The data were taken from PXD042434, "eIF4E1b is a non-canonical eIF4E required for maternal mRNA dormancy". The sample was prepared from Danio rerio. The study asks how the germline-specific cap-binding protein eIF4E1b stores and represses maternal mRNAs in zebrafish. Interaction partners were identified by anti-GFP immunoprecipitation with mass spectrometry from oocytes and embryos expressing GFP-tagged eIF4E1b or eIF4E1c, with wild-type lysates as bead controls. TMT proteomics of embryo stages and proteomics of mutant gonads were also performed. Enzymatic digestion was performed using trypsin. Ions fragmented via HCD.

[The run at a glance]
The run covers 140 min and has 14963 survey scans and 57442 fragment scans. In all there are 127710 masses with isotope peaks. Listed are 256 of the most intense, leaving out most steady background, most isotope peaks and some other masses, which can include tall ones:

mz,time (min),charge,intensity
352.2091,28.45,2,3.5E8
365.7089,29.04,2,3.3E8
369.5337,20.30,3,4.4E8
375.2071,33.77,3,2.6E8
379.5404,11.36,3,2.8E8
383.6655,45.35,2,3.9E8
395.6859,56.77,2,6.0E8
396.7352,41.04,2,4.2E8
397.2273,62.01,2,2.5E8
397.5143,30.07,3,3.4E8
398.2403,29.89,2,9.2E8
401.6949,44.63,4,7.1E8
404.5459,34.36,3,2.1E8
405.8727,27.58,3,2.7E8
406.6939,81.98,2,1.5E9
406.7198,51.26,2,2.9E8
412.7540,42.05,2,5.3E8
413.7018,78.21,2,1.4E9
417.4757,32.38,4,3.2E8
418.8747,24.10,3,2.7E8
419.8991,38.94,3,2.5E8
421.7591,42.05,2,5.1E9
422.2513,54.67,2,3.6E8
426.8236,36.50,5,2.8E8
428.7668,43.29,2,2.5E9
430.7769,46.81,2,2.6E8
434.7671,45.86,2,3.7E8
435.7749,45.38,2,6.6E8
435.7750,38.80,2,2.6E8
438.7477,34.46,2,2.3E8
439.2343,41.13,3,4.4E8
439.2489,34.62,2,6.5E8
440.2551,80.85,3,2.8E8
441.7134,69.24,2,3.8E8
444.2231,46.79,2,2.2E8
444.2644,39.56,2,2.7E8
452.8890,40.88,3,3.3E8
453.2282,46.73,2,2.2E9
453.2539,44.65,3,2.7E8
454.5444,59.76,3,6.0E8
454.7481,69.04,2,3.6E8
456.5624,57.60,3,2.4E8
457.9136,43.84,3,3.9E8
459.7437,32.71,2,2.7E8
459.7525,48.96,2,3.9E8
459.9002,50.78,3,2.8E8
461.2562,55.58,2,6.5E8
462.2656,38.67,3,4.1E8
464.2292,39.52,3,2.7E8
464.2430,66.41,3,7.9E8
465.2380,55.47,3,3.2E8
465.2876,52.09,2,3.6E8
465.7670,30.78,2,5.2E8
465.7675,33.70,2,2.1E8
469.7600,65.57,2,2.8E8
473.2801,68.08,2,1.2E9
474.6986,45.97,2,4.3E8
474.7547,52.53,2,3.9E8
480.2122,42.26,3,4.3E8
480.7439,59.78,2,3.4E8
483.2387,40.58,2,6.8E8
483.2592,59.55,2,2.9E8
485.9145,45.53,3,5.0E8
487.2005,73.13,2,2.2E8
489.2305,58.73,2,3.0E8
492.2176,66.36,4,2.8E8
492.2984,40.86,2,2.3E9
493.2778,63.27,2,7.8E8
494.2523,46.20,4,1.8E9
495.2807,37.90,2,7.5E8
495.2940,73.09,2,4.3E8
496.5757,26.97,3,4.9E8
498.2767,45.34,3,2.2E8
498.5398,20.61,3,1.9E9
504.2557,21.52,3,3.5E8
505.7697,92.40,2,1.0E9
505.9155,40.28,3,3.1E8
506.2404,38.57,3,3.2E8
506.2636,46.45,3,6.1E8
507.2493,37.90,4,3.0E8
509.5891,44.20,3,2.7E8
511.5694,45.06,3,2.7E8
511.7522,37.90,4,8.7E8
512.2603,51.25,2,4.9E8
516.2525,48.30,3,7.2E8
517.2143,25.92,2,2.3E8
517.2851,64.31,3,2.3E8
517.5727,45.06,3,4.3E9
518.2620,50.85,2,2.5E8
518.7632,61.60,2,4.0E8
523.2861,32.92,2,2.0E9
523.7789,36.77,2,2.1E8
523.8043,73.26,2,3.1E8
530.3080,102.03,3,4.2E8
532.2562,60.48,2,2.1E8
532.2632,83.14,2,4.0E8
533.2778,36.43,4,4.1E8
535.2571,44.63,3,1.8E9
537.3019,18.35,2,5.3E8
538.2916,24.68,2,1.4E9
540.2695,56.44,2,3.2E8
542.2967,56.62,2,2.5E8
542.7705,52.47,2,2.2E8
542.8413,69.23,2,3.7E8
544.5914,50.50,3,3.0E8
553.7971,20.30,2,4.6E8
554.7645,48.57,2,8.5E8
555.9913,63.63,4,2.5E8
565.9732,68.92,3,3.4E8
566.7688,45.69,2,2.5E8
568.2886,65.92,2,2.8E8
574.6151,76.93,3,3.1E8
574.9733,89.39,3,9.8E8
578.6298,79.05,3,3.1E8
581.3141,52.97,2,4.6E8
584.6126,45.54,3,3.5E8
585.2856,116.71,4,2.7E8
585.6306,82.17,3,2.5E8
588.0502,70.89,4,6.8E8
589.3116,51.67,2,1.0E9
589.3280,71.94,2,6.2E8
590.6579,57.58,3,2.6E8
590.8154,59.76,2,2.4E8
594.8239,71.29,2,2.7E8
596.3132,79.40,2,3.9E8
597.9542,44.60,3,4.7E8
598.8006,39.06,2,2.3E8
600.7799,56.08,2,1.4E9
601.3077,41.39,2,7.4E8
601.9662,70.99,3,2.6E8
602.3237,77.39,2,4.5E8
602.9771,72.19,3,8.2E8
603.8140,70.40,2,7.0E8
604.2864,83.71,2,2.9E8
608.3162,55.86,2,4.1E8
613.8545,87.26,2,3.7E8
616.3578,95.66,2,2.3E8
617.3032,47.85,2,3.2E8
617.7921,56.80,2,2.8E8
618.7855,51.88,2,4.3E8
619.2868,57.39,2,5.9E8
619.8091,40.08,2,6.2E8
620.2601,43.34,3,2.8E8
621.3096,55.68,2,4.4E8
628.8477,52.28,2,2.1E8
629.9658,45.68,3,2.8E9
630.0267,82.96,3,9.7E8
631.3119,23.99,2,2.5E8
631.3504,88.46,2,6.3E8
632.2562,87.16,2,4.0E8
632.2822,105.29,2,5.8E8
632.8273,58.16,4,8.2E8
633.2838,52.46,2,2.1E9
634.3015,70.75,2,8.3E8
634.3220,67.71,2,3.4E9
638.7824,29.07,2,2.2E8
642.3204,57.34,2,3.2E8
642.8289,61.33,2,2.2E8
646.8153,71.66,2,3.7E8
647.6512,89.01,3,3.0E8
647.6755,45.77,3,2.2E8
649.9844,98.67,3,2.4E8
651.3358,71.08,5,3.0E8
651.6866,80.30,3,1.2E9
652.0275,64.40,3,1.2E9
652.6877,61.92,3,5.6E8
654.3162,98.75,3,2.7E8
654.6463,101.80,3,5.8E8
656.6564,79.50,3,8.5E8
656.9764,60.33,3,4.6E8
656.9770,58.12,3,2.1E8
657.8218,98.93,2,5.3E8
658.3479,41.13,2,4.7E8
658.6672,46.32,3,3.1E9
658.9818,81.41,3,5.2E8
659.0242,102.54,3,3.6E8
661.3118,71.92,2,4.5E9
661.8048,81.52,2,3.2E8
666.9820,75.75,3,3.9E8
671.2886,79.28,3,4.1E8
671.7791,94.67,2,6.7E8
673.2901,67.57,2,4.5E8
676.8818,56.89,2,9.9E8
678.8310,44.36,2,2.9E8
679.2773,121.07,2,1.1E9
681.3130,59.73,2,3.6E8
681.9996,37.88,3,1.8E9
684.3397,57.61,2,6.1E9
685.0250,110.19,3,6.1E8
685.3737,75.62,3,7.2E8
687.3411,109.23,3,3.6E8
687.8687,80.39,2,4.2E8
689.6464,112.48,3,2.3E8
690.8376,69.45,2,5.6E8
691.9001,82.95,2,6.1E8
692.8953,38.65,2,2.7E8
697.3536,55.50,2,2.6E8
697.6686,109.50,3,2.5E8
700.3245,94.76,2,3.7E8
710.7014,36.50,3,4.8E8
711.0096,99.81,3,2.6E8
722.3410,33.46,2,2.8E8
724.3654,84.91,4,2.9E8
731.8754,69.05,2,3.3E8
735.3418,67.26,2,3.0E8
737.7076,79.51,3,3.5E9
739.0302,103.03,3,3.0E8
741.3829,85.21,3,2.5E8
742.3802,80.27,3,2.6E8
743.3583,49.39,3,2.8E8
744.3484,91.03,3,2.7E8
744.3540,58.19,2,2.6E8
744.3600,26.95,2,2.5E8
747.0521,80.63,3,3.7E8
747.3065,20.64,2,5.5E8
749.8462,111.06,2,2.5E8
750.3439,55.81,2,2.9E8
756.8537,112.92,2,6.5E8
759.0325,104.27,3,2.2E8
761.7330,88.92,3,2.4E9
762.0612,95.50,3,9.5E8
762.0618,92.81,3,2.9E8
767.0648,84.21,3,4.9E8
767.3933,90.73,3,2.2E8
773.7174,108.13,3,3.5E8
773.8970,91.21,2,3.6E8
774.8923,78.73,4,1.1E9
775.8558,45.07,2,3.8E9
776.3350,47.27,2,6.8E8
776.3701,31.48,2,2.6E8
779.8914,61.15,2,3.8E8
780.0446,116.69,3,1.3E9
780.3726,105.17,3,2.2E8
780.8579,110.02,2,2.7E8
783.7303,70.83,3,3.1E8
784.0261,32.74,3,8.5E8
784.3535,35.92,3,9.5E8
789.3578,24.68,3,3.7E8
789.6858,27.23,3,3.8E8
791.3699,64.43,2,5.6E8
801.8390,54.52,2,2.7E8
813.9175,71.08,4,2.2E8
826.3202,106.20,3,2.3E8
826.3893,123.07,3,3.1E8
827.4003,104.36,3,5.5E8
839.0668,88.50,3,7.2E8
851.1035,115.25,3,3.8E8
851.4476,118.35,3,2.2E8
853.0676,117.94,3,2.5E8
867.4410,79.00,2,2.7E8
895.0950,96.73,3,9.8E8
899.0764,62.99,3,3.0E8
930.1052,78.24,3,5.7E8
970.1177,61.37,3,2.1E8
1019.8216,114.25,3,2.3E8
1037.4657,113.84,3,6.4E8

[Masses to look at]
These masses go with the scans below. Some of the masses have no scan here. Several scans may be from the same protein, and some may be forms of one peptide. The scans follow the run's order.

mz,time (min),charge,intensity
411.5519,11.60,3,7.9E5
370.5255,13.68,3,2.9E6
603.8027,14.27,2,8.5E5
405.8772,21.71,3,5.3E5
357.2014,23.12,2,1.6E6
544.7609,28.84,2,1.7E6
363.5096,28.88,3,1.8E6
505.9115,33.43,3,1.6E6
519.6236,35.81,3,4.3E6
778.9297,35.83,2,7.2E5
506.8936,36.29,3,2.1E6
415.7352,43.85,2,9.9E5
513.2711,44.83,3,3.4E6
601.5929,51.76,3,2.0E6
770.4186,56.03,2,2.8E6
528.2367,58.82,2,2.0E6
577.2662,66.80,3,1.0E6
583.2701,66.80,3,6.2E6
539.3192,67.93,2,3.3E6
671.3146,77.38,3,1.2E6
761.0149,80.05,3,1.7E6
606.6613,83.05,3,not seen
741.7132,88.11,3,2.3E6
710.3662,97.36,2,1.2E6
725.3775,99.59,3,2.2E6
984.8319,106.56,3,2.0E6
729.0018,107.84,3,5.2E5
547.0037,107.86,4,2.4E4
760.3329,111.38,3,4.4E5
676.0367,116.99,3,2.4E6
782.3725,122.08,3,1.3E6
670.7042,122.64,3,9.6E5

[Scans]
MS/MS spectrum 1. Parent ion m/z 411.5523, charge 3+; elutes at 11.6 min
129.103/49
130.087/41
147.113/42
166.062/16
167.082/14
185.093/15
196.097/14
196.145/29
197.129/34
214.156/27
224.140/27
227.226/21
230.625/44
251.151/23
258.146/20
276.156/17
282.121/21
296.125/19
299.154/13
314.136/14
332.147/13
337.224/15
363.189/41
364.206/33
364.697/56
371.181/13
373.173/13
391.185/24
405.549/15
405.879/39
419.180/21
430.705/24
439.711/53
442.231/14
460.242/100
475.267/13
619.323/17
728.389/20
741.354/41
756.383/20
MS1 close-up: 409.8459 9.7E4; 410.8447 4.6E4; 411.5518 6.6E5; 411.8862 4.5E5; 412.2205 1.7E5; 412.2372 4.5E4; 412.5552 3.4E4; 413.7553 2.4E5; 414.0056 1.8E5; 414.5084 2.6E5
Annotation:
ion	m/z
y1-H2O	129.103
y1-NH3	130.087
y1	147.113
int(PS-H2O)	167.082
int(PS)	185.093
a2	214.156
b2-H2O	224.140
y4 2+	230.625
int(IH)	251.151
y2-H2O	258.146
y2	276.156
int(HSG)	282.121
int(PSE-H2O)	296.125
y5 2+	299.154
int(PSE)	314.136
b3-H2O	337.224
y3	363.189
y7 2+	371.181
precursor-H2O 3+	405.549
precursor-NH3 3+	405.879
int(HSGH)	419.180
y8-H2O 2+	430.705
y8 2+	439.711
y4-H2O	442.231
y4	460.242
b4-NH3	475.267
b6-NH3	619.323
y7	741.354
b7-NH3	756.383
Ranked matches:
1. QLIHSGHPSEK | 0.99
Protein: Spectrin beta chain (sptbn1, A0AB13A3L2)

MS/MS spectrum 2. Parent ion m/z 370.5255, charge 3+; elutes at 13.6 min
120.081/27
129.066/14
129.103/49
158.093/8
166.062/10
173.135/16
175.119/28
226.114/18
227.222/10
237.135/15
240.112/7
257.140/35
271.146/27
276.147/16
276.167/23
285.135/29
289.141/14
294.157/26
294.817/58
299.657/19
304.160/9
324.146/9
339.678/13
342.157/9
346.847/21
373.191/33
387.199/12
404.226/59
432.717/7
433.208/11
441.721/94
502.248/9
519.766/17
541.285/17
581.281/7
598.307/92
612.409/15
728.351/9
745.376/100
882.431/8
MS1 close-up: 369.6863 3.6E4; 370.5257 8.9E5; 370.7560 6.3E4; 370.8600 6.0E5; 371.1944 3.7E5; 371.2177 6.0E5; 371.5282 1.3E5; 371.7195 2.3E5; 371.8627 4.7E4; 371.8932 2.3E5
Annotation: none made
Ranked matches: no reliable match

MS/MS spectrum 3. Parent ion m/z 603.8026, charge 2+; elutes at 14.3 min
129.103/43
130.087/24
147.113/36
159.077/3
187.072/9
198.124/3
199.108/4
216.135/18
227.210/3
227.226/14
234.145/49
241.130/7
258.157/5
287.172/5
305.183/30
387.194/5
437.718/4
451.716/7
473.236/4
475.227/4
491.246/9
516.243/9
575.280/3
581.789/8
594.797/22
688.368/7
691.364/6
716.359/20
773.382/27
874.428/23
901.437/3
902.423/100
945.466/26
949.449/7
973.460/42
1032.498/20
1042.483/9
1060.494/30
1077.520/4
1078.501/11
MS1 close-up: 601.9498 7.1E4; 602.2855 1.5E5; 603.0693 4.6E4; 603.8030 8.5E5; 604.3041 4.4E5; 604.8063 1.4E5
Annotation:
ion	m/z
y1-H2O	129.103
y1-NH3	130.087
y1	147.113
int(AS)	159.077
int(GE)	187.072
y2-H2O	216.135
y2	234.145
b2-NH3	241.130
b2	258.157
y3-H2O	287.172
y3	305.183
b8 2+	451.716
y5-H2O	473.236
y9 2+	475.227
y5	491.246
b4	516.243
precursor-H2O 2+	594.797
a6	688.368
y7	691.364
b6	716.359
b7	773.382
a8	874.428
b8	902.423
a9	945.466
y9	949.449
b9	973.460
a10	1032.498
b10-H2O	1042.483
b10	1060.494
Ranked matches:
1. TREESLGEASK | 0.99
Protein: Spectrin beta chain (sptbn1, A0AB13A3L2)

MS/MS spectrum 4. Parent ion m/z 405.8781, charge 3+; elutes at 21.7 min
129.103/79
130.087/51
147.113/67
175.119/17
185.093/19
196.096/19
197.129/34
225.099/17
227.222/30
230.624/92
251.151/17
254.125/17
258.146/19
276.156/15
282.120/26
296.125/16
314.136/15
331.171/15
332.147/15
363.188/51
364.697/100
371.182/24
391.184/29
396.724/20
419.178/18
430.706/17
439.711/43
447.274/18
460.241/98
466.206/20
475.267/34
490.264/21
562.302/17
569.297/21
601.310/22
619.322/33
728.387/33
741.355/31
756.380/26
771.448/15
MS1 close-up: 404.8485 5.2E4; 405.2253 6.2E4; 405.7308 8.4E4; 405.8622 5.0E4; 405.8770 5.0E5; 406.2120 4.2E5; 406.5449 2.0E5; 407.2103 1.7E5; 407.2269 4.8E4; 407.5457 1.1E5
Against scan 1, the neutral mass is about 17.02 Da lighter. The peaks in common include scan 1's y1, y2, y3, y4, y4 2+, y7, y7 2+ and y8 2+.
Annotation:
ion	m/z
y1-H2O	129.103
y1-NH3	130.087
y1	147.113
int(PS)	185.093
a2	197.129
int(HS)	225.099
y4 2+	230.624
int(IH)	251.151
y2-H2O	258.146
y2	276.156
int(HSG)	282.120
int(PSE-H2O)	296.125
int(PSE)	314.136
y9 3+	331.171
y3	363.188
y7 2+	371.182
int(HSGH)	419.178
y8-H2O 2+	430.706
y8 2+	439.711
a4	447.274
y4	460.241
b4	475.267
b5	562.302
b6-H2O	601.310
b6	619.322
a7	728.387
y7	741.355
b7	756.380
Ranked matches:
1. [-17.0265]-QLIHSGHPSEK | 0.99
Protein: Spectrin beta chain (sptbn1, A0AB13A3L2)

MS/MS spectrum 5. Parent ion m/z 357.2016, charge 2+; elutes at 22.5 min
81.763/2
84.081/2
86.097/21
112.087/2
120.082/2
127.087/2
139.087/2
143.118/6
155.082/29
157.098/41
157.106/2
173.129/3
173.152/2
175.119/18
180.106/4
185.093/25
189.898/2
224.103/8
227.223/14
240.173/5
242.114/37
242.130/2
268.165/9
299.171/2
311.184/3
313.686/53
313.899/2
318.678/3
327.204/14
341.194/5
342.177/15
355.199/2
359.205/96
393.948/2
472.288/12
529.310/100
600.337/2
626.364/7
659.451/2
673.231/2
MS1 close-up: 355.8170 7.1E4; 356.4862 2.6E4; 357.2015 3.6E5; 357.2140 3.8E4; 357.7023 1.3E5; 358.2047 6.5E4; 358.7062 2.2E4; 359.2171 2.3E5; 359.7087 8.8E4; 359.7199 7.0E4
Annotation:
ion	m/z
imm(L/I)	86.097
imm(R-NH3)	112.087
int(PG-CO)	127.087
int(PG)	155.082
a2	157.098
y1	175.119
b2	185.093
b3-H2O	224.103
b3	242.114
int(PGI)	268.165
y6 2+	313.686
a4	327.204
y3-H2O	341.194
y3-NH3	342.177
b4	355.199
y3	359.205
y4	472.288
y5	529.310
y6	626.364
Ranked matches:
1. SPGIPSR | 0.98
Protein: Polypyrimidine tract-binding protein 1 (ptbp1a, Q503D3)

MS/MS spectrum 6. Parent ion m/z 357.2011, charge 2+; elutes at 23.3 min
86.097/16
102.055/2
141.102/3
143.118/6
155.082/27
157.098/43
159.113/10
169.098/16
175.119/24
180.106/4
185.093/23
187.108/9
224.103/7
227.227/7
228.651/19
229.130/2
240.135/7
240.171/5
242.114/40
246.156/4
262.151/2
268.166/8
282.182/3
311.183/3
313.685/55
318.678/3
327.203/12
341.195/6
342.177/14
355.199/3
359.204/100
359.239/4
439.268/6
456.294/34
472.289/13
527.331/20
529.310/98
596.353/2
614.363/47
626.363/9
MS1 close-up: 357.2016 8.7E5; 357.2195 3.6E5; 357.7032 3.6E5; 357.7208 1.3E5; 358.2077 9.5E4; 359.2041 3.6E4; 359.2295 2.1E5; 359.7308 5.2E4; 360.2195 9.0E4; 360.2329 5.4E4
The same precursor as scan 5. Recurring here: scan 5's b3, b4, y1, y3, y4, y5, y6 and y6 2+.
Annotation:
ion	m/z
imm(L/I)	86.097
int(PG)	155.082
a2	157.098
y1	175.119
b2	185.093
b3-H2O	224.103
b3	242.114
y2	262.151
int(PGI)	268.166
y6 2+	313.685
a4	327.203
y3-H2O	341.195
y3-NH3	342.177
b4	355.199
y3	359.204
y4	472.289
y5	529.310
y6	626.363
Ranked matches:
1. SPGIPSR | 0.99
Protein: Polypyrimidine tract-binding protein 1 (ptbp1a, Q503D3)
Probable second peptide in the scan: VSAPLAR, 2+, precursor 357.22. Ions: b2 187.108, y2 246.156, y3 359.239, y4 456.294, y5 527.331, y6 614.363

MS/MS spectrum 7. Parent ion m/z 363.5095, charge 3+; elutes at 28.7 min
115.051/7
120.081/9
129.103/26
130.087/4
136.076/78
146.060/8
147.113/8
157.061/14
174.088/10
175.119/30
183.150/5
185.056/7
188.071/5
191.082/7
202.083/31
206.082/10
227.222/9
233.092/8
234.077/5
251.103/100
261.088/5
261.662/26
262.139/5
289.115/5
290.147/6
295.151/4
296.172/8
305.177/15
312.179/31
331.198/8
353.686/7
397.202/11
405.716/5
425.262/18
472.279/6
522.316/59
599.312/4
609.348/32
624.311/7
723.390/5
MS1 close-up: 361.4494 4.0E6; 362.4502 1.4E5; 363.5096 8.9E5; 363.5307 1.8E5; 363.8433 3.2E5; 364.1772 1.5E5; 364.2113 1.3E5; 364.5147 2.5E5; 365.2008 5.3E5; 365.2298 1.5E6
Annotation:
ion	m/z
imm(Y)	136.076
int(SN-CO)	174.088
y1	175.119
int(SN)	202.083
a2	251.103
b2-H2O	261.088
y4 2+	261.662
int(SNS)	289.115
y2-NH3	295.151
y5-H2O 2+	296.172
y5 2+	305.177
y2	312.179
y6-NH3 2+	353.686
y7-NH3 2+	397.202
y7 2+	405.716
y3	425.262
y4	522.316
y5	609.348
y6	723.390
Ranked matches:
1. DYSNSPLHR | 0.99
Protein: Polypyrimidine tract-binding protein 1 (ptbp1a, Q503D3)

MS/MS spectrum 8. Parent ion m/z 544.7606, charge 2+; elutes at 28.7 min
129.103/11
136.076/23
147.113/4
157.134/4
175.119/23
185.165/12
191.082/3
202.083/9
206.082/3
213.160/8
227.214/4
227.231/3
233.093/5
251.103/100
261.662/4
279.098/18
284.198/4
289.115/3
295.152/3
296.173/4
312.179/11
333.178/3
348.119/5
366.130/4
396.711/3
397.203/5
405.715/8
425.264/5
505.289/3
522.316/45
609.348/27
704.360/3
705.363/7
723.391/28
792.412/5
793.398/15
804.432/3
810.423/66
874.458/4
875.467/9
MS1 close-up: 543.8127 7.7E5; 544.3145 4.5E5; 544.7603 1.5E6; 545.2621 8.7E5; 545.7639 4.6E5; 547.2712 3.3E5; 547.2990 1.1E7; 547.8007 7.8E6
Same neutral mass as scan 7, in a different charge state and at about the same time. The peaks in common include that scan's y1, y2, y3, y4, y4 2+, y5, y6 and y7 2+.
Annotation:
ion	m/z
imm(Y)	136.076
y1	175.119
int(SN)	202.083
a2	251.103
y4 2+	261.662
b2	279.098
int(SNS)	289.115
y2-NH3	295.152
y5-H2O 2+	296.173
y2	312.179
b3-H2O	348.119
b3	366.130
y7-H2O 2+	396.711
y7-NH3 2+	397.203
y7 2+	405.715
y3	425.264
y4-NH3	505.289
y4	522.316
y5	609.348
y6	723.391
y7-H2O	792.412
y7-NH3	793.398
y7	810.423
Ranked matches:
1. DYSNSPLHR | 0.99
Protein: Polypyrimidine tract-binding protein 1 (ptbp1a, Q503D3)

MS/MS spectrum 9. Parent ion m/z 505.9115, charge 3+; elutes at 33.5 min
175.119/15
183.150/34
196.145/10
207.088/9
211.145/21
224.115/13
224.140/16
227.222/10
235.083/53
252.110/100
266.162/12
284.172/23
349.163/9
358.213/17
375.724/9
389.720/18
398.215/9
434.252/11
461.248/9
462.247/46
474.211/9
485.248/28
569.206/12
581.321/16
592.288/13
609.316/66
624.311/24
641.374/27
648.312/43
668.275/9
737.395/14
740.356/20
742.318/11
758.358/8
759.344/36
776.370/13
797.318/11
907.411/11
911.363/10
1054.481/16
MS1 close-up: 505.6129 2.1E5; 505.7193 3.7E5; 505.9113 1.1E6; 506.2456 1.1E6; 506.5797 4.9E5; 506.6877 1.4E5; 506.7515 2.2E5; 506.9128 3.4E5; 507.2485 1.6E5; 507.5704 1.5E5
Annotation:
ion	m/z
int(PI-CO)	183.150
int(PI)	211.145
a2	224.115
b2-NH3	235.083
b2	252.110
y2-H2O	266.162
y2	284.172
b3	349.163
int(PIF)	358.213
y3	398.215
a4	434.252
b4	462.247
y4	485.248
a5	581.321
b5-NH3	592.288
b5	609.316
y5	648.312
b6	740.356
y6-H2O	758.358
y6-NH3	759.344
y6	776.370
y7	907.411
y8	1054.481
Ranked matches:
1. NHPIFMQYSNHK | 0.99
Protein: Polypyrimidine tract-binding protein 1 (ptbp1a, Q503D3)

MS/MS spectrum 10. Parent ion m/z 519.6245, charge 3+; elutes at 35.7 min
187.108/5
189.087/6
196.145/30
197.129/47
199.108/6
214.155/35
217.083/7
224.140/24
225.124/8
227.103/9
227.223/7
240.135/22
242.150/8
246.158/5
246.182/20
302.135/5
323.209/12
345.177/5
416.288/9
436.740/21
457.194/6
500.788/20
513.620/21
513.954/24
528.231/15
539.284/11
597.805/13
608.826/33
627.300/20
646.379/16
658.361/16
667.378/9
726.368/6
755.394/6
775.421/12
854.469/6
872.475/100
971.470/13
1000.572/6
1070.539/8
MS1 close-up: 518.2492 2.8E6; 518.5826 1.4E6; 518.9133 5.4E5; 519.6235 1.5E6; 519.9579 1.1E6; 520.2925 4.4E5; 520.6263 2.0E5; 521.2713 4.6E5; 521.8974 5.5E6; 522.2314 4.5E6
Annotation:
ion	m/z
int(VS)	187.108
int(SE-CO)	189.087
int(PE-CO)	199.108
a2	214.155
int(SE)	217.083
b2-H2O	224.140
b2-NH3	225.124
int(PE)	227.103
b2	242.150
y2	246.182
int(TEA)	302.135
b3-H2O	323.209
int(SEK)	345.177
y4	416.288
y8 2+	436.740
int(PETE)	457.194
y9 2+	500.788
precursor-H2O 3+	513.620
precursor-H2O 3+ isotope	513.954
int(PETEA)	528.231
b5-H2O	539.284
b11-H2O 2+	597.805
y11 2+	608.826
int(PETEAV)	627.300
y6	646.379
y12 2+	658.361
b6-H2O	667.378
y7	775.421
y8-H2O	854.469
y8	872.475
y9	1000.572
Ranked matches:
1. QLVSEKPETEAVVK | 0.99
Protein: Spectrin beta chain (sptbn1, A0AB13A3L2)

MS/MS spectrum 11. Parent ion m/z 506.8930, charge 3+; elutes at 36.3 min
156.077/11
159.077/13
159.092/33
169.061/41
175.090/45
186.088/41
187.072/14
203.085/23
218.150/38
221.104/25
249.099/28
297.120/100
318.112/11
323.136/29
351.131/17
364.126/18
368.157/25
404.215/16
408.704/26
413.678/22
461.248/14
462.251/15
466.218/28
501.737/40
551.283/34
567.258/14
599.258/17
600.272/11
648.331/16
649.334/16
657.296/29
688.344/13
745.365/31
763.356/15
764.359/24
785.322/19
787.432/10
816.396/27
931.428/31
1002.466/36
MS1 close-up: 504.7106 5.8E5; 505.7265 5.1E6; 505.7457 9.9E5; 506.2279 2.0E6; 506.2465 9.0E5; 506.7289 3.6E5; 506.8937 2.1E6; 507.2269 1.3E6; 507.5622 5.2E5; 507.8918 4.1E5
Annotation:
ion	m/z
a2	159.077
b2-H2O	169.061
int(AM-CO)	175.090
int(GQ)	186.088
b2	187.072
int(AM)	203.085
y2	218.150
b3-H2O	297.120
int(MAD)	318.112
b4-H2O	368.157
y4	404.215
y8 2+	408.704
y9 2+	466.218
y10 2+	501.737
y5	551.283
y11 2+	567.258
y6	688.344
y7	745.365
y8	816.396
y9	931.428
y10	1002.466
Ranked matches:
1. EGQAMADAGHFGEAK | 0.99
Protein: Spectrin beta chain (sptbn1, A0AB13A3L2)

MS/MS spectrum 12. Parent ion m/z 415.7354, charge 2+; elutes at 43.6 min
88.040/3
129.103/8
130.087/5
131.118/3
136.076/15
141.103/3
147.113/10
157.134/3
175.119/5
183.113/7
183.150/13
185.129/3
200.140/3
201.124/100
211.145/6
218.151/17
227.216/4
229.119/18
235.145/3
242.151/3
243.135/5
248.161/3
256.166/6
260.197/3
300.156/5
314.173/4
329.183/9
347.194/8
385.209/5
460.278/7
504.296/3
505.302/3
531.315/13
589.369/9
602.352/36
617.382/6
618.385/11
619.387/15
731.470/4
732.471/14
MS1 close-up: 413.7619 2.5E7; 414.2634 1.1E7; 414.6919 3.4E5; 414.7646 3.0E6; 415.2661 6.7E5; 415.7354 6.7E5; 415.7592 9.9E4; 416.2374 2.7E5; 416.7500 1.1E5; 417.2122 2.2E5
Annotation:
ion	m/z
a1	88.040
y1-H2O	129.103
y1-NH3	130.087
y1	147.113
int(LA-CO)	157.134
int(LA)	185.129
y2-H2O	200.140
a2	201.124
y2	218.151
b2	229.119
int(IE)	243.135
int(LAA)	256.166
b3	300.156
int(AIE)	314.173
y3-H2O	329.183
y3	347.194
int(AAIE)	385.209
y4	460.278
y5	531.315
y6	602.352
Ranked matches:
1. DLAAIEAK | 0.99
Protein: Spectrin beta chain (sptbn1, A0AB13A3L2)

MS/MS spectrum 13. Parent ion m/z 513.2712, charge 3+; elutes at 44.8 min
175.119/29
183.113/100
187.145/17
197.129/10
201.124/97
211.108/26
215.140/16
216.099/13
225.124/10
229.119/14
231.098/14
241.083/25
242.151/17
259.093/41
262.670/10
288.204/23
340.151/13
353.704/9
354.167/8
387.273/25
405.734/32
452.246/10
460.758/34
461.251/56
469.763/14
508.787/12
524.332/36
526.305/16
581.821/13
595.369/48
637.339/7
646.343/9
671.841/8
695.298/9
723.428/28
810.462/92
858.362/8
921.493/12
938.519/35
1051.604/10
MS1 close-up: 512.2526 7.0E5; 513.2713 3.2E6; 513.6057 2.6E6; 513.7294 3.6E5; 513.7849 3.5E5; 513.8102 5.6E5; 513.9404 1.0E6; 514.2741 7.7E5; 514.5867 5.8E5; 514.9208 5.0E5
Annotation:
ion	m/z
y1	175.119
a2	201.124
b2-H2O	211.108
int(QS)	216.099
b2	229.119
int(EE-CO)	231.098
int(EE-H2O)	241.083
int(LQ)	242.151
int(EE)	259.093
y4 2+	262.670
y2	288.204
b3-H2O	340.151
y6-NH3 2+	353.704
y3	387.273
y7 2+	405.734
y8-H2O 2+	460.758
y8-NH3 2+	461.251
y8 2+	469.763
y4	524.332
y9 2+	526.305
y10-H2O 2+	581.821
y5	595.369
y11-H2O 2+	646.343
y6	723.428
y7	810.462
y8-NH3	921.493
y8	938.519
y9	1051.604
Ranked matches:
1. EVEELQSQAHVLR | 0.99
Protein: Spectrin beta chain (sptbn1, A0AB13A3L2)

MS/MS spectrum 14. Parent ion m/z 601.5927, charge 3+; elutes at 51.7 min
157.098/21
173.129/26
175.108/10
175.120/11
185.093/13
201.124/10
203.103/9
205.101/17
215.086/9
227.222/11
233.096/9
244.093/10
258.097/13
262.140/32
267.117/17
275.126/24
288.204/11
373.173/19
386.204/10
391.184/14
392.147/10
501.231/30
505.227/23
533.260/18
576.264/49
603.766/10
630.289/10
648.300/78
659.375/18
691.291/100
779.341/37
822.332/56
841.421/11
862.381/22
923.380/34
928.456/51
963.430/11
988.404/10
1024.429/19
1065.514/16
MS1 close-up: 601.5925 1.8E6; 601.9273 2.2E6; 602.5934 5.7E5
Annotation:
ion	m/z
int(TT-CO)	175.108
b3-NH3 2+	185.093
int(TT)	203.103
int(MT-CO)	205.101
int(MT-H2O)	215.086
int(MT)	233.096
int(NE)	244.093
y2	262.140
y3-H2O	373.173
b3	386.204
y3	391.184
int(EDF)	392.147
b4	501.231
y4	505.227
y5	576.264
b5-H2O	630.289
b5	648.300
y6	691.291
b6	779.341
y7	822.332
b7-H2O	862.381
y8	923.380
b8-H2O	963.430
y9	1024.429
Ranked matches:
1. KQEDFMTTMDANEDK | 0.99
Protein: Spectrin beta chain (sptbn1, A0AB13A3L2)

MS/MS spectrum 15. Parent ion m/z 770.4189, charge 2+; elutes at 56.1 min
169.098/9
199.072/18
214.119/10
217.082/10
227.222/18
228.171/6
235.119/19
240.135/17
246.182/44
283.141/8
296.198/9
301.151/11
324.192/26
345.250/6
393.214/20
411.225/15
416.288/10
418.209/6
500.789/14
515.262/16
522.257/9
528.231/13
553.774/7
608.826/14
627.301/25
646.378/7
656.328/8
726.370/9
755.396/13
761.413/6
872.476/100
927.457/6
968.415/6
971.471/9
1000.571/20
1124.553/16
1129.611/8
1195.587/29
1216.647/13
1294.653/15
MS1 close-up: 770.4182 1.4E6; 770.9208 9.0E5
Against scan 10, this peptide measures about 17.03 Da lighter. Shared peaks include that scan's y2, y4, y6, y8, y9, y9 2+ and y11 2+.
Annotation:
ion	m/z
int(SE-H2O)	199.072
int(SE)	217.082
y2-H2O	228.171
y2	246.182
a3	296.198
b3	324.192
y3	345.250
b4-H2O	393.214
b4	411.225
y4	416.288
y9 2+	500.789
b5-H2O	522.257
int(PETEA)	528.231
b10-H2O 2+	553.774
y11 2+	608.826
int(PETEAV)	627.301
y6	646.378
precursor-H2O 2+	761.413
y8	872.476
y9	1000.571
b10	1124.553
y10	1129.611
b11	1195.587
y11	1216.647
b12	1294.653
Ranked matches:
1. [-17.0265]-QLVSEKPETEAVVK | 0.99
Protein: Spectrin beta chain (sptbn1, A0AB13A3L2)

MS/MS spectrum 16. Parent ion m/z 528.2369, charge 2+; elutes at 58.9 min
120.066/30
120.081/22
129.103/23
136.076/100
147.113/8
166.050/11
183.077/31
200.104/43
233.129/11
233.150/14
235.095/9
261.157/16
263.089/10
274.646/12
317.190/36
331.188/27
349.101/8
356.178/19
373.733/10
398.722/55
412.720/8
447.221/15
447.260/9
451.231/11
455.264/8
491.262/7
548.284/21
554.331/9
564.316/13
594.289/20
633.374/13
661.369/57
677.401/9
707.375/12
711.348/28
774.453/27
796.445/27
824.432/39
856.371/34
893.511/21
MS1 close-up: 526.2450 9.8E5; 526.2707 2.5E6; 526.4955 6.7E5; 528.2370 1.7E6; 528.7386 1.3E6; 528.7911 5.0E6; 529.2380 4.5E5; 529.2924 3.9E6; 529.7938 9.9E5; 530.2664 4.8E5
Annotation:
ion	m/z
imm(F)	120.081
y1-H2O	129.103
y1	147.113
b2-NH3	183.077
b2	200.104
y2	261.157
b3	349.101
y4	447.221
y5	594.289
y6	707.375
y7	856.371
Ranked matches:
1. AQC[+45.9877]LFDANK | 0.90
Protein: Spectrin beta chain (sptbn1, A0AB13A3L2)

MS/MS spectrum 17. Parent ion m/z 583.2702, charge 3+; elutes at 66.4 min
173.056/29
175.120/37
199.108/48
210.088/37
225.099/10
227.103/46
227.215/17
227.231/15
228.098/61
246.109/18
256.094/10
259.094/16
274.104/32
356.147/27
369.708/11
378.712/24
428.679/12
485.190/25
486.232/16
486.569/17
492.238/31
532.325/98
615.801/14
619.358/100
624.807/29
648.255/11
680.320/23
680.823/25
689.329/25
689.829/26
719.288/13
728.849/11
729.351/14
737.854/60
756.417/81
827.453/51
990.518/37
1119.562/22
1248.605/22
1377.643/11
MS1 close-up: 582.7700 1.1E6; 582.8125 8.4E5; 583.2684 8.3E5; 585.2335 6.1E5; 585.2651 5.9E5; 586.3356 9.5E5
Annotation:
ion	m/z
b2	173.056
y1	175.120
int(TP)	199.108
int(HS)	225.099
int(PE)	227.103
a3	246.109
b3-H2O	256.094
int(EE)	259.094
b3	274.104
int(PEE)	356.147
y6-H2O 2+	369.708
y6 2+	378.712
int(PEEE)	485.190
y12 3+	492.238
y4	532.325
y10-H2O 2+	615.801
y5	619.358
y10 2+	624.807
int(PEEEY)	648.255
y11-H2O 2+	680.320
y11-H2O 2+ isotope	680.823
y11 2+	689.329
y11 2+ isotope	689.829
int(PEEEYA)	719.288
y12-H2O 2+	728.849
y12-H2O 2+ isotope	729.351
y12 2+	737.854
y6	756.417
y7	827.453
y8	990.518
y9	1119.562
y10	1248.605
y11	1377.643
Ranked matches:
1. DGTPEEEYAHSPFIR | 0.99
Protein: Caveolin (cav1, Q6YLH9)

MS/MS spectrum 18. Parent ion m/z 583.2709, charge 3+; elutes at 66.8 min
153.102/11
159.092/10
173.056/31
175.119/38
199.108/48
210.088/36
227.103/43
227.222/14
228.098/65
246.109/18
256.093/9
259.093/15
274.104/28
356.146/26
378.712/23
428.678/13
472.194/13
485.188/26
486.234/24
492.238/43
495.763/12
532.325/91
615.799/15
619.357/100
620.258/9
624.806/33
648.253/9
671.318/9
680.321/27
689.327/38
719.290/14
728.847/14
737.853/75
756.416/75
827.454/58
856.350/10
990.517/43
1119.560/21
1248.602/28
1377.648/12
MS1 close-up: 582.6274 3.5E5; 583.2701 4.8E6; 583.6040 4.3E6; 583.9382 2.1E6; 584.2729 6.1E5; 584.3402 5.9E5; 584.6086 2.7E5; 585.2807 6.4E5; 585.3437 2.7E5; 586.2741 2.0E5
Same precursor as scan 17 and at about the same time. Shared peaks include scan 17's y8, y9, y10, y10 2+, y11, y11 2+, y12 2+ and y12 3+.
Annotation:
ion	m/z
b2	173.056
y1	175.119
int(TP)	199.108
int(PE)	227.103
a3	246.109
b3-H2O	256.093
int(EE)	259.093
b3	274.104
int(PEE)	356.146
y6 2+	378.712
int(PEEE)	485.188
y12 3+	492.238
y8 2+	495.763
y4	532.325
y10-H2O 2+	615.799
y5	619.357
y10 2+	624.806
int(PEEEY)	648.253
y11-H2O 2+	680.321
y11 2+	689.327
int(PEEEYA)	719.290
y12-H2O 2+	728.847
y12 2+	737.853
y6	756.416
y7	827.454
y8	990.517
y9	1119.560
y10	1248.602
y11	1377.648
Ranked matches:
1. DGTPEEEYAHSPFIR | 0.99
Protein: Caveolin (cav1, Q6YLH9)

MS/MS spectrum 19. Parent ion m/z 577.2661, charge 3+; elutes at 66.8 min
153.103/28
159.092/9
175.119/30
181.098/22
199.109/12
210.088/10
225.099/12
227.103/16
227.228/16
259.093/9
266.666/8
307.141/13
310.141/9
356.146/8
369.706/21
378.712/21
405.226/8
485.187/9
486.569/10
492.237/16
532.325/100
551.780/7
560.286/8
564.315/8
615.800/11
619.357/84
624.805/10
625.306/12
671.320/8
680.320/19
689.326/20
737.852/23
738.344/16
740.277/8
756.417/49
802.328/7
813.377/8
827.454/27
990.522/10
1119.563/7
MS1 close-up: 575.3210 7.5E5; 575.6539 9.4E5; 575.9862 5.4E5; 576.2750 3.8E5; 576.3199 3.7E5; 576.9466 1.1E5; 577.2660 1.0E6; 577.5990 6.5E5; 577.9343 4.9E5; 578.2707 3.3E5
Compared with scan 17, this peptide measures about 18.01 Da lighter. Recurring here: scan 17's y6 2+, y7, y8, y9, y10 2+, y11 2+, y12 2+ and y12 3+.
Annotation:
ion	m/z
int(T[-18.0106]P-CO)	153.103
y1	175.119
int(T[-18.0106]P)	181.098
int(PE-CO)	199.109
int(HS)	225.099
int(PE)	227.103
int(EE)	259.093
y4 2+	266.666
int(T[-18.0106]PE)	310.141
int(PEE)	356.146
y6-H2O 2+	369.706
y6 2+	378.712
y7-H2O 2+	405.226
int(PEEE)	485.187
y12 3+	492.237
y4	532.325
y9 2+	560.286
y10-H2O 2+	615.800
y5	619.357
y10 2+	624.805
y10 2+ isotope	625.306
y11-H2O 2+	680.320
y11 2+	689.326
y12 2+	737.852
b7	740.277
y6	756.417
y7	827.454
y8	990.522
y9	1119.563
Ranked matches:
1. DGT[-18.0106]PEEEYAHSPFIR | 0.60
2. D[-18.0106]GTPEEEYAHSPFIR | 0.25
The doubt is over which residue is modified.
Protein: Caveolin (cav1, Q6YLH9)

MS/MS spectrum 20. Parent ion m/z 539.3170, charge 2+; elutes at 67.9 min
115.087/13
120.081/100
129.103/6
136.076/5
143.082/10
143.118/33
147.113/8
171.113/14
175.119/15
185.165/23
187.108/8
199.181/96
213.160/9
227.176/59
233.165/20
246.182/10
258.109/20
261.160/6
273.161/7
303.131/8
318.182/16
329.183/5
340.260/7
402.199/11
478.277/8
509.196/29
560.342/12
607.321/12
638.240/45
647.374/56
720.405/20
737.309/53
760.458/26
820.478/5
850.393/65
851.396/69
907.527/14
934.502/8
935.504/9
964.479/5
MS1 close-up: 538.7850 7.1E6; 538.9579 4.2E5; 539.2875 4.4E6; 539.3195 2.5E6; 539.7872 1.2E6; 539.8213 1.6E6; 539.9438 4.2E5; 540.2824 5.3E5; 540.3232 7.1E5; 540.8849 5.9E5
Annotation:
ion	m/z
imm(F)	120.081
y1-H2O	129.103
a2	143.118
y1	147.113
b2	171.113
y2	246.182
int(SSGA)	303.131
b3	318.182
y6	560.342
y7	647.374
y8	760.458
y9	907.527
Ranked matches:
1. GLFLSSGAVVK | 0.90
Protein: Polypyrimidine tract-binding protein 1 (ptbp1a, Q503D3)

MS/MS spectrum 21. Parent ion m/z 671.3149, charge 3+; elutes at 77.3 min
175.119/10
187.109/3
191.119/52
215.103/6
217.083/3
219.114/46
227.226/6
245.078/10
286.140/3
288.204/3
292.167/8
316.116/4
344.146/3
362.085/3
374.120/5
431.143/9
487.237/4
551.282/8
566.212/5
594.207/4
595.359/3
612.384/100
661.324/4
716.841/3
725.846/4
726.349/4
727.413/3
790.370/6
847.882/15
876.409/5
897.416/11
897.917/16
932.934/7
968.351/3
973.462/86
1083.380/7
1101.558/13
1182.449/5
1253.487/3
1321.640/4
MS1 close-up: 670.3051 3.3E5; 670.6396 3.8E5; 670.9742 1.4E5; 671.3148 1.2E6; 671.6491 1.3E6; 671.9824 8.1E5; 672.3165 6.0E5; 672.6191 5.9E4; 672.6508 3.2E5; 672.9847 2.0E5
Annotation:
ion	m/z
y1	175.119
int(VD-CO)	187.109
a2	191.119
int(VD)	215.103
int(DE-CO)	217.083
b2	219.114
int(DE)	245.078
int(AVD)	286.140
y2	288.204
int(YK)	292.167
int(EEG)	316.116
int(VDE)	344.146
int(PC[+45.9877]D)	362.085
int(DEE)	374.120
int(DEEG)	431.143
y8 2+	487.237
y9 2+	551.282
y5-NH3	595.359
y5	612.384
y11 2+	661.324
y12-H2O 2+	716.841
y12 2+	725.846
y12 2+ isotope	726.349
y6	727.413
y13 2+	790.370
y14 2+	847.882
y7	876.409
y15 2+	897.416
y15 2+ isotope	897.917
y16 2+	932.934
y8	973.462
y9	1101.558
y11	1321.640
Ranked matches:
1. FAVDEEGYKPC[+45.9877]DPQVIR | 0.90
Protein: Spectrin beta chain (sptbn1, A0AB13A3L2)

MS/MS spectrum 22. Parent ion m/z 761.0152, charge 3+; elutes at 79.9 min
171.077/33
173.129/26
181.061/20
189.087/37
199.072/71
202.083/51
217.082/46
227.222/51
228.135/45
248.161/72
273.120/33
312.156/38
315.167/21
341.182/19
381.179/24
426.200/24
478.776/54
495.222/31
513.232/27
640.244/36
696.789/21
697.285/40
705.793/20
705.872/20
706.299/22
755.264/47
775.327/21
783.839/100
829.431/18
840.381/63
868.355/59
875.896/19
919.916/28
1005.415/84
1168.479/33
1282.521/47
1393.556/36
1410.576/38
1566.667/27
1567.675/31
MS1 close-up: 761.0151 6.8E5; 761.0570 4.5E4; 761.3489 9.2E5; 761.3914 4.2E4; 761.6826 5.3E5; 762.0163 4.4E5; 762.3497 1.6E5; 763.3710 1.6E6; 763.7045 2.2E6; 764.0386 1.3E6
Annotation:
ion	m/z
a2	189.087
b2-H2O	199.072
int(NS)	202.083
b2	217.082
int(LN)	228.135
y2	248.161
int(NSA)	273.120
b3-H2O	312.156
int(SLN)	315.167
b4-H2O	426.200
b5-H2O	513.232
y5	640.244
y11-H2O 2+	696.789
y11-NH3 2+	697.285
y11 2+	705.793
y11 2+ isotope	706.299
y6	755.264
y13-NH3 2+	775.327
y13 2+	783.839
y14 2+	840.381
y7	868.355
y15 2+	875.896
y8	1005.415
y9	1168.479
y10	1282.521
y11-NH3	1393.556
y11	1410.576
y13	1566.667
y13 isotope	1567.675
Ranked matches:
1. ESLNSALGVQNYHLDC[+45.9877]NETK | 0.90
Protein: Spectrin beta chain (sptbn1, A0AB13A3L2)

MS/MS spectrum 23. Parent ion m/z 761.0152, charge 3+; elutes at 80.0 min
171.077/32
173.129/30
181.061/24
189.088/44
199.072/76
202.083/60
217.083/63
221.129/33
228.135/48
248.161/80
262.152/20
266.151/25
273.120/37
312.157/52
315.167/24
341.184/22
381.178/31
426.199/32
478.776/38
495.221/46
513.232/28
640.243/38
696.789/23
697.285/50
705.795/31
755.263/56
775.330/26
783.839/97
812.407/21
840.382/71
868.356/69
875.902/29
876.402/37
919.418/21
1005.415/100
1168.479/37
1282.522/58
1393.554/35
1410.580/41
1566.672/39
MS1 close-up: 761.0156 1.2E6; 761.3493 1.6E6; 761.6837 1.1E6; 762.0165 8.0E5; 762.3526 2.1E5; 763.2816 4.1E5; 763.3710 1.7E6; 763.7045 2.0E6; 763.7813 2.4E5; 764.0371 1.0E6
Same precursor as scan 22 and at about the same time. The peaks in common include scan 22's y9, y10, y11, y11 2+, y13, y13 2+, y14 2+ and y15 2+.
Annotation:
ion	m/z
a2	189.088
b2-H2O	199.072
int(NS)	202.083
b2	217.083
int(LN)	228.135
y2	248.161
int(NSA)	273.120
b3-H2O	312.157
int(SLN)	315.167
b4-H2O	426.199
b5-H2O	513.232
y5	640.243
y11-H2O 2+	696.789
y11-NH3 2+	697.285
y11 2+	705.795
y13-NH3 2+	775.330
y13 2+	783.839
y14 2+	840.382
y7	868.356
y15 2+	875.902
y15 2+ isotope	876.402
y16 2+	919.418
y8	1005.415
y9	1168.479
y10	1282.522
y11-NH3	1393.554
y11	1410.580
y13	1566.672
Ranked matches:
1. ESLNSALGVQNYHLDC[+45.9877]NETK | 0.90
Protein: Spectrin beta chain (sptbn1, A0AB13A3L2)

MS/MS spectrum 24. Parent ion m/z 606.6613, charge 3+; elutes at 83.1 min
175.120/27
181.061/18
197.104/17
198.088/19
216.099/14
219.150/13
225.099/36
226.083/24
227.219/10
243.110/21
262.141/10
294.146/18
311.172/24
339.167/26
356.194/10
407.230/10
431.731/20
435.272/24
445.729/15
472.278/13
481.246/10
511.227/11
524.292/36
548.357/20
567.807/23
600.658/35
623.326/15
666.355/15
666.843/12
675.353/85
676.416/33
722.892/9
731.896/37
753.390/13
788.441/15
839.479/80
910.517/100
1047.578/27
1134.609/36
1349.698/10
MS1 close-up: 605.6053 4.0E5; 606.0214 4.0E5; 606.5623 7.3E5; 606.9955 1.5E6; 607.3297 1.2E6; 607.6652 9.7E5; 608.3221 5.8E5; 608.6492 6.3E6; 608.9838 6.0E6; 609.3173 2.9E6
Annotation:
ion	m/z
y1	175.120
int(SQ-H2O)	198.088
int(SQ)	216.099
b2-H2O	225.099
b2-NH3	226.083
b2	243.110
b3-NH3	339.167
b3	356.194
y3	435.272
b8-H2O 2+	445.729
b9-H2O 2+	481.246
y8 2+	524.292
y4	548.357
y9 2+	567.807
precursor-H2O 3+	600.658
y10-NH3 2+	623.326
b6-H2O	666.355
y11-NH3 2+	666.843
y11 2+	675.353
y5	676.416
y12-H2O 2+	722.892
y12 2+	731.896
b7-H2O	753.390
y13 2+	788.441
y6	839.479
y7	910.517
y8	1047.578
y9	1134.609
y11	1349.698
Ranked matches:
1. QNLLSQSHAYQIFLR | 0.99
Protein: Spectrin beta chain (sptbn1, A0AB13A3L2)

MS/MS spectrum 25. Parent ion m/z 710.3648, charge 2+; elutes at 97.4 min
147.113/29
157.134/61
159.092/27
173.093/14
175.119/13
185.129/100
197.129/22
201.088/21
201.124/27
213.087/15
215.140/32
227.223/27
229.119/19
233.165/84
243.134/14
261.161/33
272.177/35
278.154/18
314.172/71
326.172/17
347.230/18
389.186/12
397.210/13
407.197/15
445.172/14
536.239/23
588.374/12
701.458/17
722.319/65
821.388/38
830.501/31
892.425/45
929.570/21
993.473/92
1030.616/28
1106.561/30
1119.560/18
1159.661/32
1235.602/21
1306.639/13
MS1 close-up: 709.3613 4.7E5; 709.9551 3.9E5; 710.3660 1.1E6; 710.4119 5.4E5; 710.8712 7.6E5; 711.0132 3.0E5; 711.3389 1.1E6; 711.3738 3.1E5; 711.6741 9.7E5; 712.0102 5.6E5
Annotation:
ion	m/z
y1	147.113
a2	157.134
imm(W)	159.092
int(TA)	173.093
b2	185.129
int(IT-H2O)	197.129
int(AE)	201.088
int(IT)	215.140
int(EI)	243.134
y2	278.154
b3	314.172
y3-H2O	389.186
y3	407.197
int(WEE)	445.172
y4	536.239
y5	722.319
y6	821.388
y7	892.425
y8	993.473
y9	1106.561
y10	1235.602
y11	1306.639
Ranked matches:
1. LAEITAVWEEMK | 0.99
Protein: Spectrin beta chain (sptbn1, A0AB13A3L2)

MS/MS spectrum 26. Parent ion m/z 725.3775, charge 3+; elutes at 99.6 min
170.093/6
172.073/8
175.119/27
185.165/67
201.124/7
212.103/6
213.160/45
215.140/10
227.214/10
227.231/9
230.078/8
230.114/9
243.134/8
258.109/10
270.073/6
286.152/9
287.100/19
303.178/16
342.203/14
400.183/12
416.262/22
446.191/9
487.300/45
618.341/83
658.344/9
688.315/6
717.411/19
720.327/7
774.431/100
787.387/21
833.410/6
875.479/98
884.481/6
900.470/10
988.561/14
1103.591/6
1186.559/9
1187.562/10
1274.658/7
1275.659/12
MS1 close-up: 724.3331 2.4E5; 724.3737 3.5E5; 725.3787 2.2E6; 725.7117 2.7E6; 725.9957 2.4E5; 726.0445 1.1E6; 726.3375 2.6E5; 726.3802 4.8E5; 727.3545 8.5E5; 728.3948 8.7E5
Annotation:
ion	m/z
int(GN)	172.073
y1	175.119
a2	185.165
int(TQ-H2O)	212.103
b2	213.160
int(LT)	215.140
int(ND)	230.078
int(TQ)	230.114
int(IE)	243.134
int(QE)	258.109
y2-NH3	286.152
int(GND)	287.100
y2	303.178
b3	342.203
int(LGND)	400.183
y3	416.262
int(ESTQ)	446.191
y4	487.300
y5	618.341
b6	658.344
y6	717.411
y7	774.431
b7	787.387
y8	875.479
b8	900.470
y9	988.561
y10	1103.591
b11	1186.559
b11 isotope	1187.562
y12	1274.658
Ranked matches:
1. VIESTQELGNDLTGVMALQR | 0.99
Protein: Spectrin beta chain (sptbn1, A0AB13A3L2)

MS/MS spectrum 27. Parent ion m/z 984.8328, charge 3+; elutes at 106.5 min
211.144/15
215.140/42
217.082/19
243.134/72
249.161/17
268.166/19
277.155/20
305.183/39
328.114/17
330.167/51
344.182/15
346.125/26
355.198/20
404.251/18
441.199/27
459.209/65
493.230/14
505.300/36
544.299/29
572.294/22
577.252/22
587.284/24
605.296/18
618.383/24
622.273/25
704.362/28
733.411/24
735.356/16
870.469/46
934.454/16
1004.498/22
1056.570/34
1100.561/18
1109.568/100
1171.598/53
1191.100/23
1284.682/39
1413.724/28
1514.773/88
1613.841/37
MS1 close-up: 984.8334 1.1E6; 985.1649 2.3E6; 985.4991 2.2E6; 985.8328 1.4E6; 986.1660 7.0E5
Annotation:
ion	m/z
int(PL)	211.144
a2	215.140
int(TD)	217.082
b2	243.134
int(LY-CO)	249.161
int(PLG)	268.166
int(LY)	277.155
y3	305.183
int(ETD-H2O)	328.114
int(TDL)	330.167
b3	344.182
int(ETD)	346.125
int(PLGS)	355.198
y4	404.251
b4-H2O	441.199
b4	459.209
int(TDLY)	493.230
y5	505.300
a5	544.299
b5	572.294
int(PLGSSY)	605.296
y6	618.383
y7	733.411
b6	735.356
y8	870.469
y19 2+	1004.498
y10	1056.570
y21-H2O 2+	1100.561
y21 2+	1109.568
y11	1171.598
y22 2+	1191.100
y12	1284.682
y13	1413.724
y14	1514.773
y15	1613.841
Ranked matches:
1. LETDLYPLGSSYVTEIDSVHDITVGTK | 0.99
Protein: Polypyrimidine tract-binding protein 1 (ptbp1a, Q503D3)

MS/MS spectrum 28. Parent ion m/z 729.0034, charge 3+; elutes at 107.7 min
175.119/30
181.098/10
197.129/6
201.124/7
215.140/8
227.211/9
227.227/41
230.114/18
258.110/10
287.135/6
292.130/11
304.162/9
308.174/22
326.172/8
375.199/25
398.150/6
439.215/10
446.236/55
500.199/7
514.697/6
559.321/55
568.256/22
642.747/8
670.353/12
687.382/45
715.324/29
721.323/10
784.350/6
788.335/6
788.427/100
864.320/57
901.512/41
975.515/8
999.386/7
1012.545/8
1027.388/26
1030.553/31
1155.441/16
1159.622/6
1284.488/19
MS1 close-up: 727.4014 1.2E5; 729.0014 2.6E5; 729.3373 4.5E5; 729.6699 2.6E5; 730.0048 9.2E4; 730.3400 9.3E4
Annotation:
ion	m/z
y1	175.119
int(LT-H2O)	197.129
int(LT)	215.140
int(TQ)	230.114
int(QE)	258.110
y2-NH3	287.135
int(YQ)	292.130
y2	304.162
b3	308.174
y3	375.199
int(HME)	398.150
b4	439.215
y4	446.236
y5	559.321
b5	568.256
b10 2+	642.747
y6-NH3	670.353
y6	687.382
b6	715.324
y7	788.427
b7	864.320
y8	901.512
a8	999.386
y9-H2O	1012.545
b8	1027.388
y9	1030.553
b9	1155.441
b10	1284.488
Ranked matches:
1. VAHMEFC[+45.9877]YQELTQLAAER | 0.90
Protein: Spectrin beta chain (sptbn1, A0AB13A3L2)

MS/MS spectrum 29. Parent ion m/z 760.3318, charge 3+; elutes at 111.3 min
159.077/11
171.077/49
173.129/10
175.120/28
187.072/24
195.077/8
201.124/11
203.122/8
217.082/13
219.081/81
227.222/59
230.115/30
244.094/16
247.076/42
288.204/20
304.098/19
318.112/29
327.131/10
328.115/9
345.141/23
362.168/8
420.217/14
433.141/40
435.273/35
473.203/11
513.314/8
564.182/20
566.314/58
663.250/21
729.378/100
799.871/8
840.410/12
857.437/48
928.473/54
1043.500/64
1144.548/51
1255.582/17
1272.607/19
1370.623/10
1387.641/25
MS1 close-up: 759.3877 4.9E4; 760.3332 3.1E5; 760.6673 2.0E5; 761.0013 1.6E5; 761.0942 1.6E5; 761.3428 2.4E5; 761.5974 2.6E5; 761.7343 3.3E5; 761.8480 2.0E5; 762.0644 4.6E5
Annotation:
ion	m/z
int(GE-CO)	159.077
int(VT-CO)	173.129
y1	175.120
int(GE)	187.072
int(VT)	201.124
int(TD)	217.082
a2	219.081
int(TQ)	230.115
int(QD)	244.094
b2	247.076
y2	288.204
b3	304.098
int(MGE)	318.112
int(TQD-H2O)	327.131
int(TQD)	345.141
b4	433.141
y3	435.273
int(TQDQ)	473.203
b5	564.182
y4	566.314
b6	663.250
y5	729.378
y13-H2O 2+	799.871
y6-NH3	840.410
y6	857.437
y7	928.473
y8	1043.500
y9	1144.548
y10-NH3	1255.582
y10	1272.607
y11	1387.641
Ranked matches:
1. DMGEMVTQDQTDAQYMFLR | 0.99
Protein: Spectrin beta chain (sptbn1, A0AB13A3L2)

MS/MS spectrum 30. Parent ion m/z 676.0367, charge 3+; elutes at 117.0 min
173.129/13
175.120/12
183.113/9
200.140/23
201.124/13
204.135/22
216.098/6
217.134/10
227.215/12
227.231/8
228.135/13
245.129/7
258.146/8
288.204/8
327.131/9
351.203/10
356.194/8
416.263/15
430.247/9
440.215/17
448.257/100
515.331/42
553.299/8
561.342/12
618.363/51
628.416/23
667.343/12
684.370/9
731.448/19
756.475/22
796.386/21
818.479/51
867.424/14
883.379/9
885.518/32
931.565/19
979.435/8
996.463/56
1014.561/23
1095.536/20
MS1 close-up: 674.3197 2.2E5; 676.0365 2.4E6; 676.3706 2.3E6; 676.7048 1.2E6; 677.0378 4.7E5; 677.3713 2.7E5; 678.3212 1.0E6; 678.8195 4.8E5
Annotation:
ion	m/z
int(IS-CO)	173.129
int(IS-H2O)	183.113
int(IN-CO)	200.140
int(IS)	201.124
y2	204.135
int(PF-CO)	217.134
int(IN)	228.135
int(PF)	245.129
int(SLG)	258.146
int(PND)	327.131
y3	351.203
y4-H2O	430.247
b4	440.215
y4	448.257
b5	553.299
y5	561.342
y6	618.363
b6	667.343
y7	731.448
b7	796.386
y8	818.479
b8	867.424
y9	931.565
b9-NH3	979.435
b9	996.463
b10	1095.536
Ranked matches:
1. LPNDINEAEVISLGLPFGK | 0.98
Protein: Polypyrimidine tract-binding protein 1 (ptbp1a, Q503D3)

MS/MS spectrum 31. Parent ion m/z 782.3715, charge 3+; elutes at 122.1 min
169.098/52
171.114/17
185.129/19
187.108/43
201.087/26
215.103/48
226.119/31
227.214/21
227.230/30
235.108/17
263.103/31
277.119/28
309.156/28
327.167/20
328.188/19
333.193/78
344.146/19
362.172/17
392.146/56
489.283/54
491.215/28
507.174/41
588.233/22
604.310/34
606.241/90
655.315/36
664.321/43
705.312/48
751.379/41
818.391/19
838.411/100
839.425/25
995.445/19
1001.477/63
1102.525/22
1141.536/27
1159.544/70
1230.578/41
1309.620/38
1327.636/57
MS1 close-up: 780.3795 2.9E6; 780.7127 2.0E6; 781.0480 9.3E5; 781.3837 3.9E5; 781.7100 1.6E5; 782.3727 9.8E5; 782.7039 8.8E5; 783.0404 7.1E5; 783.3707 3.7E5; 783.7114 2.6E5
Annotation:
ion	m/z
int(PA)	169.098
int(IA)	185.129
a2	187.108
int(AE)	201.087
b2	215.103
int(PAG)	226.119
int(SF)	235.108
int(DF)	263.103
int(FE)	277.119
int(PAGT)	327.167
int(DVI)	328.188
y2	333.193
int(EDV)	344.146
b3	362.172
int(DFE)	392.146
y4	489.283
b4	491.215
int(DFED)	507.174
b5-H2O	588.233
y5	604.310
b5	606.241
y12-H2O 2+	655.315
y12 2+	664.321
b6	705.312
y6	751.379
b7	818.391
y7	838.411
y8	1001.477
y9	1102.525
y10-H2O	1141.536
y10	1159.544
y11	1230.578
y12-H2O	1309.620
y12	1327.636
Ranked matches:
1. VDFEDVIAEPAGTYSFDGVWK | 0.99
Protein: Caveolin (cav1, Q6YLH9)

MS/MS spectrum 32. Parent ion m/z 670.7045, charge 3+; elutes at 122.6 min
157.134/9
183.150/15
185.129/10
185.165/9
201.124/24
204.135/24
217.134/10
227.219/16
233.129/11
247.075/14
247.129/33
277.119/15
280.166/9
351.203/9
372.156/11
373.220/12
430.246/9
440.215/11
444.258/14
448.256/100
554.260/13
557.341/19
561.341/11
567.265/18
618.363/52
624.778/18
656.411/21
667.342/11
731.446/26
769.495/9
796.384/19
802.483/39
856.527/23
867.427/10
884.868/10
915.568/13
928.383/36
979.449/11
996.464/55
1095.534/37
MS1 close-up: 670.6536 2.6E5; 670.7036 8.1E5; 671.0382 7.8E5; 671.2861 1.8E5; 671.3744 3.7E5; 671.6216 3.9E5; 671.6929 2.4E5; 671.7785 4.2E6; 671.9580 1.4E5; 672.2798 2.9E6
Annotation:
ion	m/z
int(IA-CO)	157.134
a2	183.150
int(IA)	185.129
y2	204.135
y3	351.203
y4-H2O	430.246
b4	440.215
y4	448.256
int(PNDIN)	554.260
y5	561.341
y6	618.363
b6	667.342
y7	731.446
b7	796.384
y8	802.483
b8	867.427
y9	915.568
b9	996.464
b10	1095.534
Ranked matches:
1. LPNDINEAEVIALGLPFGK | 0.99
Protein: a variant or close relative of Polypyrimidine tract-binding protein 1 (ptbp1a, Q503D3)

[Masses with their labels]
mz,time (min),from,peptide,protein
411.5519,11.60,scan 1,QLIHSGHPSEK,sptbn1
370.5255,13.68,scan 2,unknown,-
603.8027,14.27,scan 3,TREESLGEASK,sptbn1
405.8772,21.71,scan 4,[-17.0265]-QLIHSGHPSEK,sptbn1
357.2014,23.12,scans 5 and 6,SPGIPSR,ptbp1a
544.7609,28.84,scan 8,DYSNSPLHR,ptbp1a
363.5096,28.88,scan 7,DYSNSPLHR,ptbp1a
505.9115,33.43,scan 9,NHPIFMQYSNHK,ptbp1a
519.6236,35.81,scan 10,QLVSEKPETEAVVK,sptbn1
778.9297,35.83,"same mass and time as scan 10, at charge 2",QLVSEKPETEAVVK,sptbn1
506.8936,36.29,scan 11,EGQAMADAGHFGEAK,sptbn1
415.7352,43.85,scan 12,DLAAIEAK,sptbn1
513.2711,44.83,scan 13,EVEELQSQAHVLR,sptbn1
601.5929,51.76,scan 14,KQEDFMTTMDANEDK,sptbn1
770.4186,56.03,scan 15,[-17.0265]-QLVSEKPETEAVVK,sptbn1
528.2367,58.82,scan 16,AQC[+45.9877]LFDANK,sptbn1
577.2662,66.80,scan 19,DGT[-18.0106]PEEEYAHSPFIR (site uncertain),cav1
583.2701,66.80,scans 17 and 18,DGTPEEEYAHSPFIR,cav1
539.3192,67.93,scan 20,GLFLSSGAVVK,ptbp1a
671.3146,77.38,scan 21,FAVDEEGYKPC[+45.9877]DPQVIR,sptbn1
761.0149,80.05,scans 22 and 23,ESLNSALGVQNYHLDC[+45.9877]NETK,sptbn1
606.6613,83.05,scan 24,QNLLSQSHAYQIFLR,sptbn1
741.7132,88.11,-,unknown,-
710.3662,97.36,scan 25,LAEITAVWEEMK,sptbn1
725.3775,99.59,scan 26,VIESTQELGNDLTGVMALQR,sptbn1
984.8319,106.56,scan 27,LETDLYPLGSSYVTEIDSVHDITVGTK,ptbp1a
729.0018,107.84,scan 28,VAHMEFC[+45.9877]YQELTQLAAER,sptbn1
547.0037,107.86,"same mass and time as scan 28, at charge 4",VAHMEFC[+45.9877]YQELTQLAAER,sptbn1
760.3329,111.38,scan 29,DMGEMVTQDQTDAQYMFLR,sptbn1
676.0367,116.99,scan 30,LPNDINEAEVISLGLPFGK,ptbp1a
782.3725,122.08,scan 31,VDFEDVIAEPAGTYSFDGVWK,cav1
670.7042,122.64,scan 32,LPNDINEAEVIALGLPFGK,a variant or close relative of ptbp1a

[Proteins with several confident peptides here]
- Scans 1, 3, 4, 10, 11, 12, 13, 14, 15, 16, 21, 22, 23, 24, 25, 26, 28 and 29: 15 peptides of Spectrin beta chain (sptbn1, A0AB13A3L2). These scans cover residues 515-531, 534-551, 621-635, 835-845, 870-889, 898-917, 925-932, 958-969, 974-984, 1044-1062, 1083-1097, 1131-1145, 1260-1273, 1294-1302 and 1356-1368 of its 2272 residues.
- Scans 5, 6, 7, 8, 9, 20, 27, 30 and 32: 7 peptides of Polypyrimidine tract-binding protein 1 (ptbp1a, Q503D3) or of its close relatives.
- Scans 17, 18, 19 and 31: 2 peptides of Caveolin (cav1, Q6YLH9). These scans cover residues 7-21 and 69-89 of its 181 residues.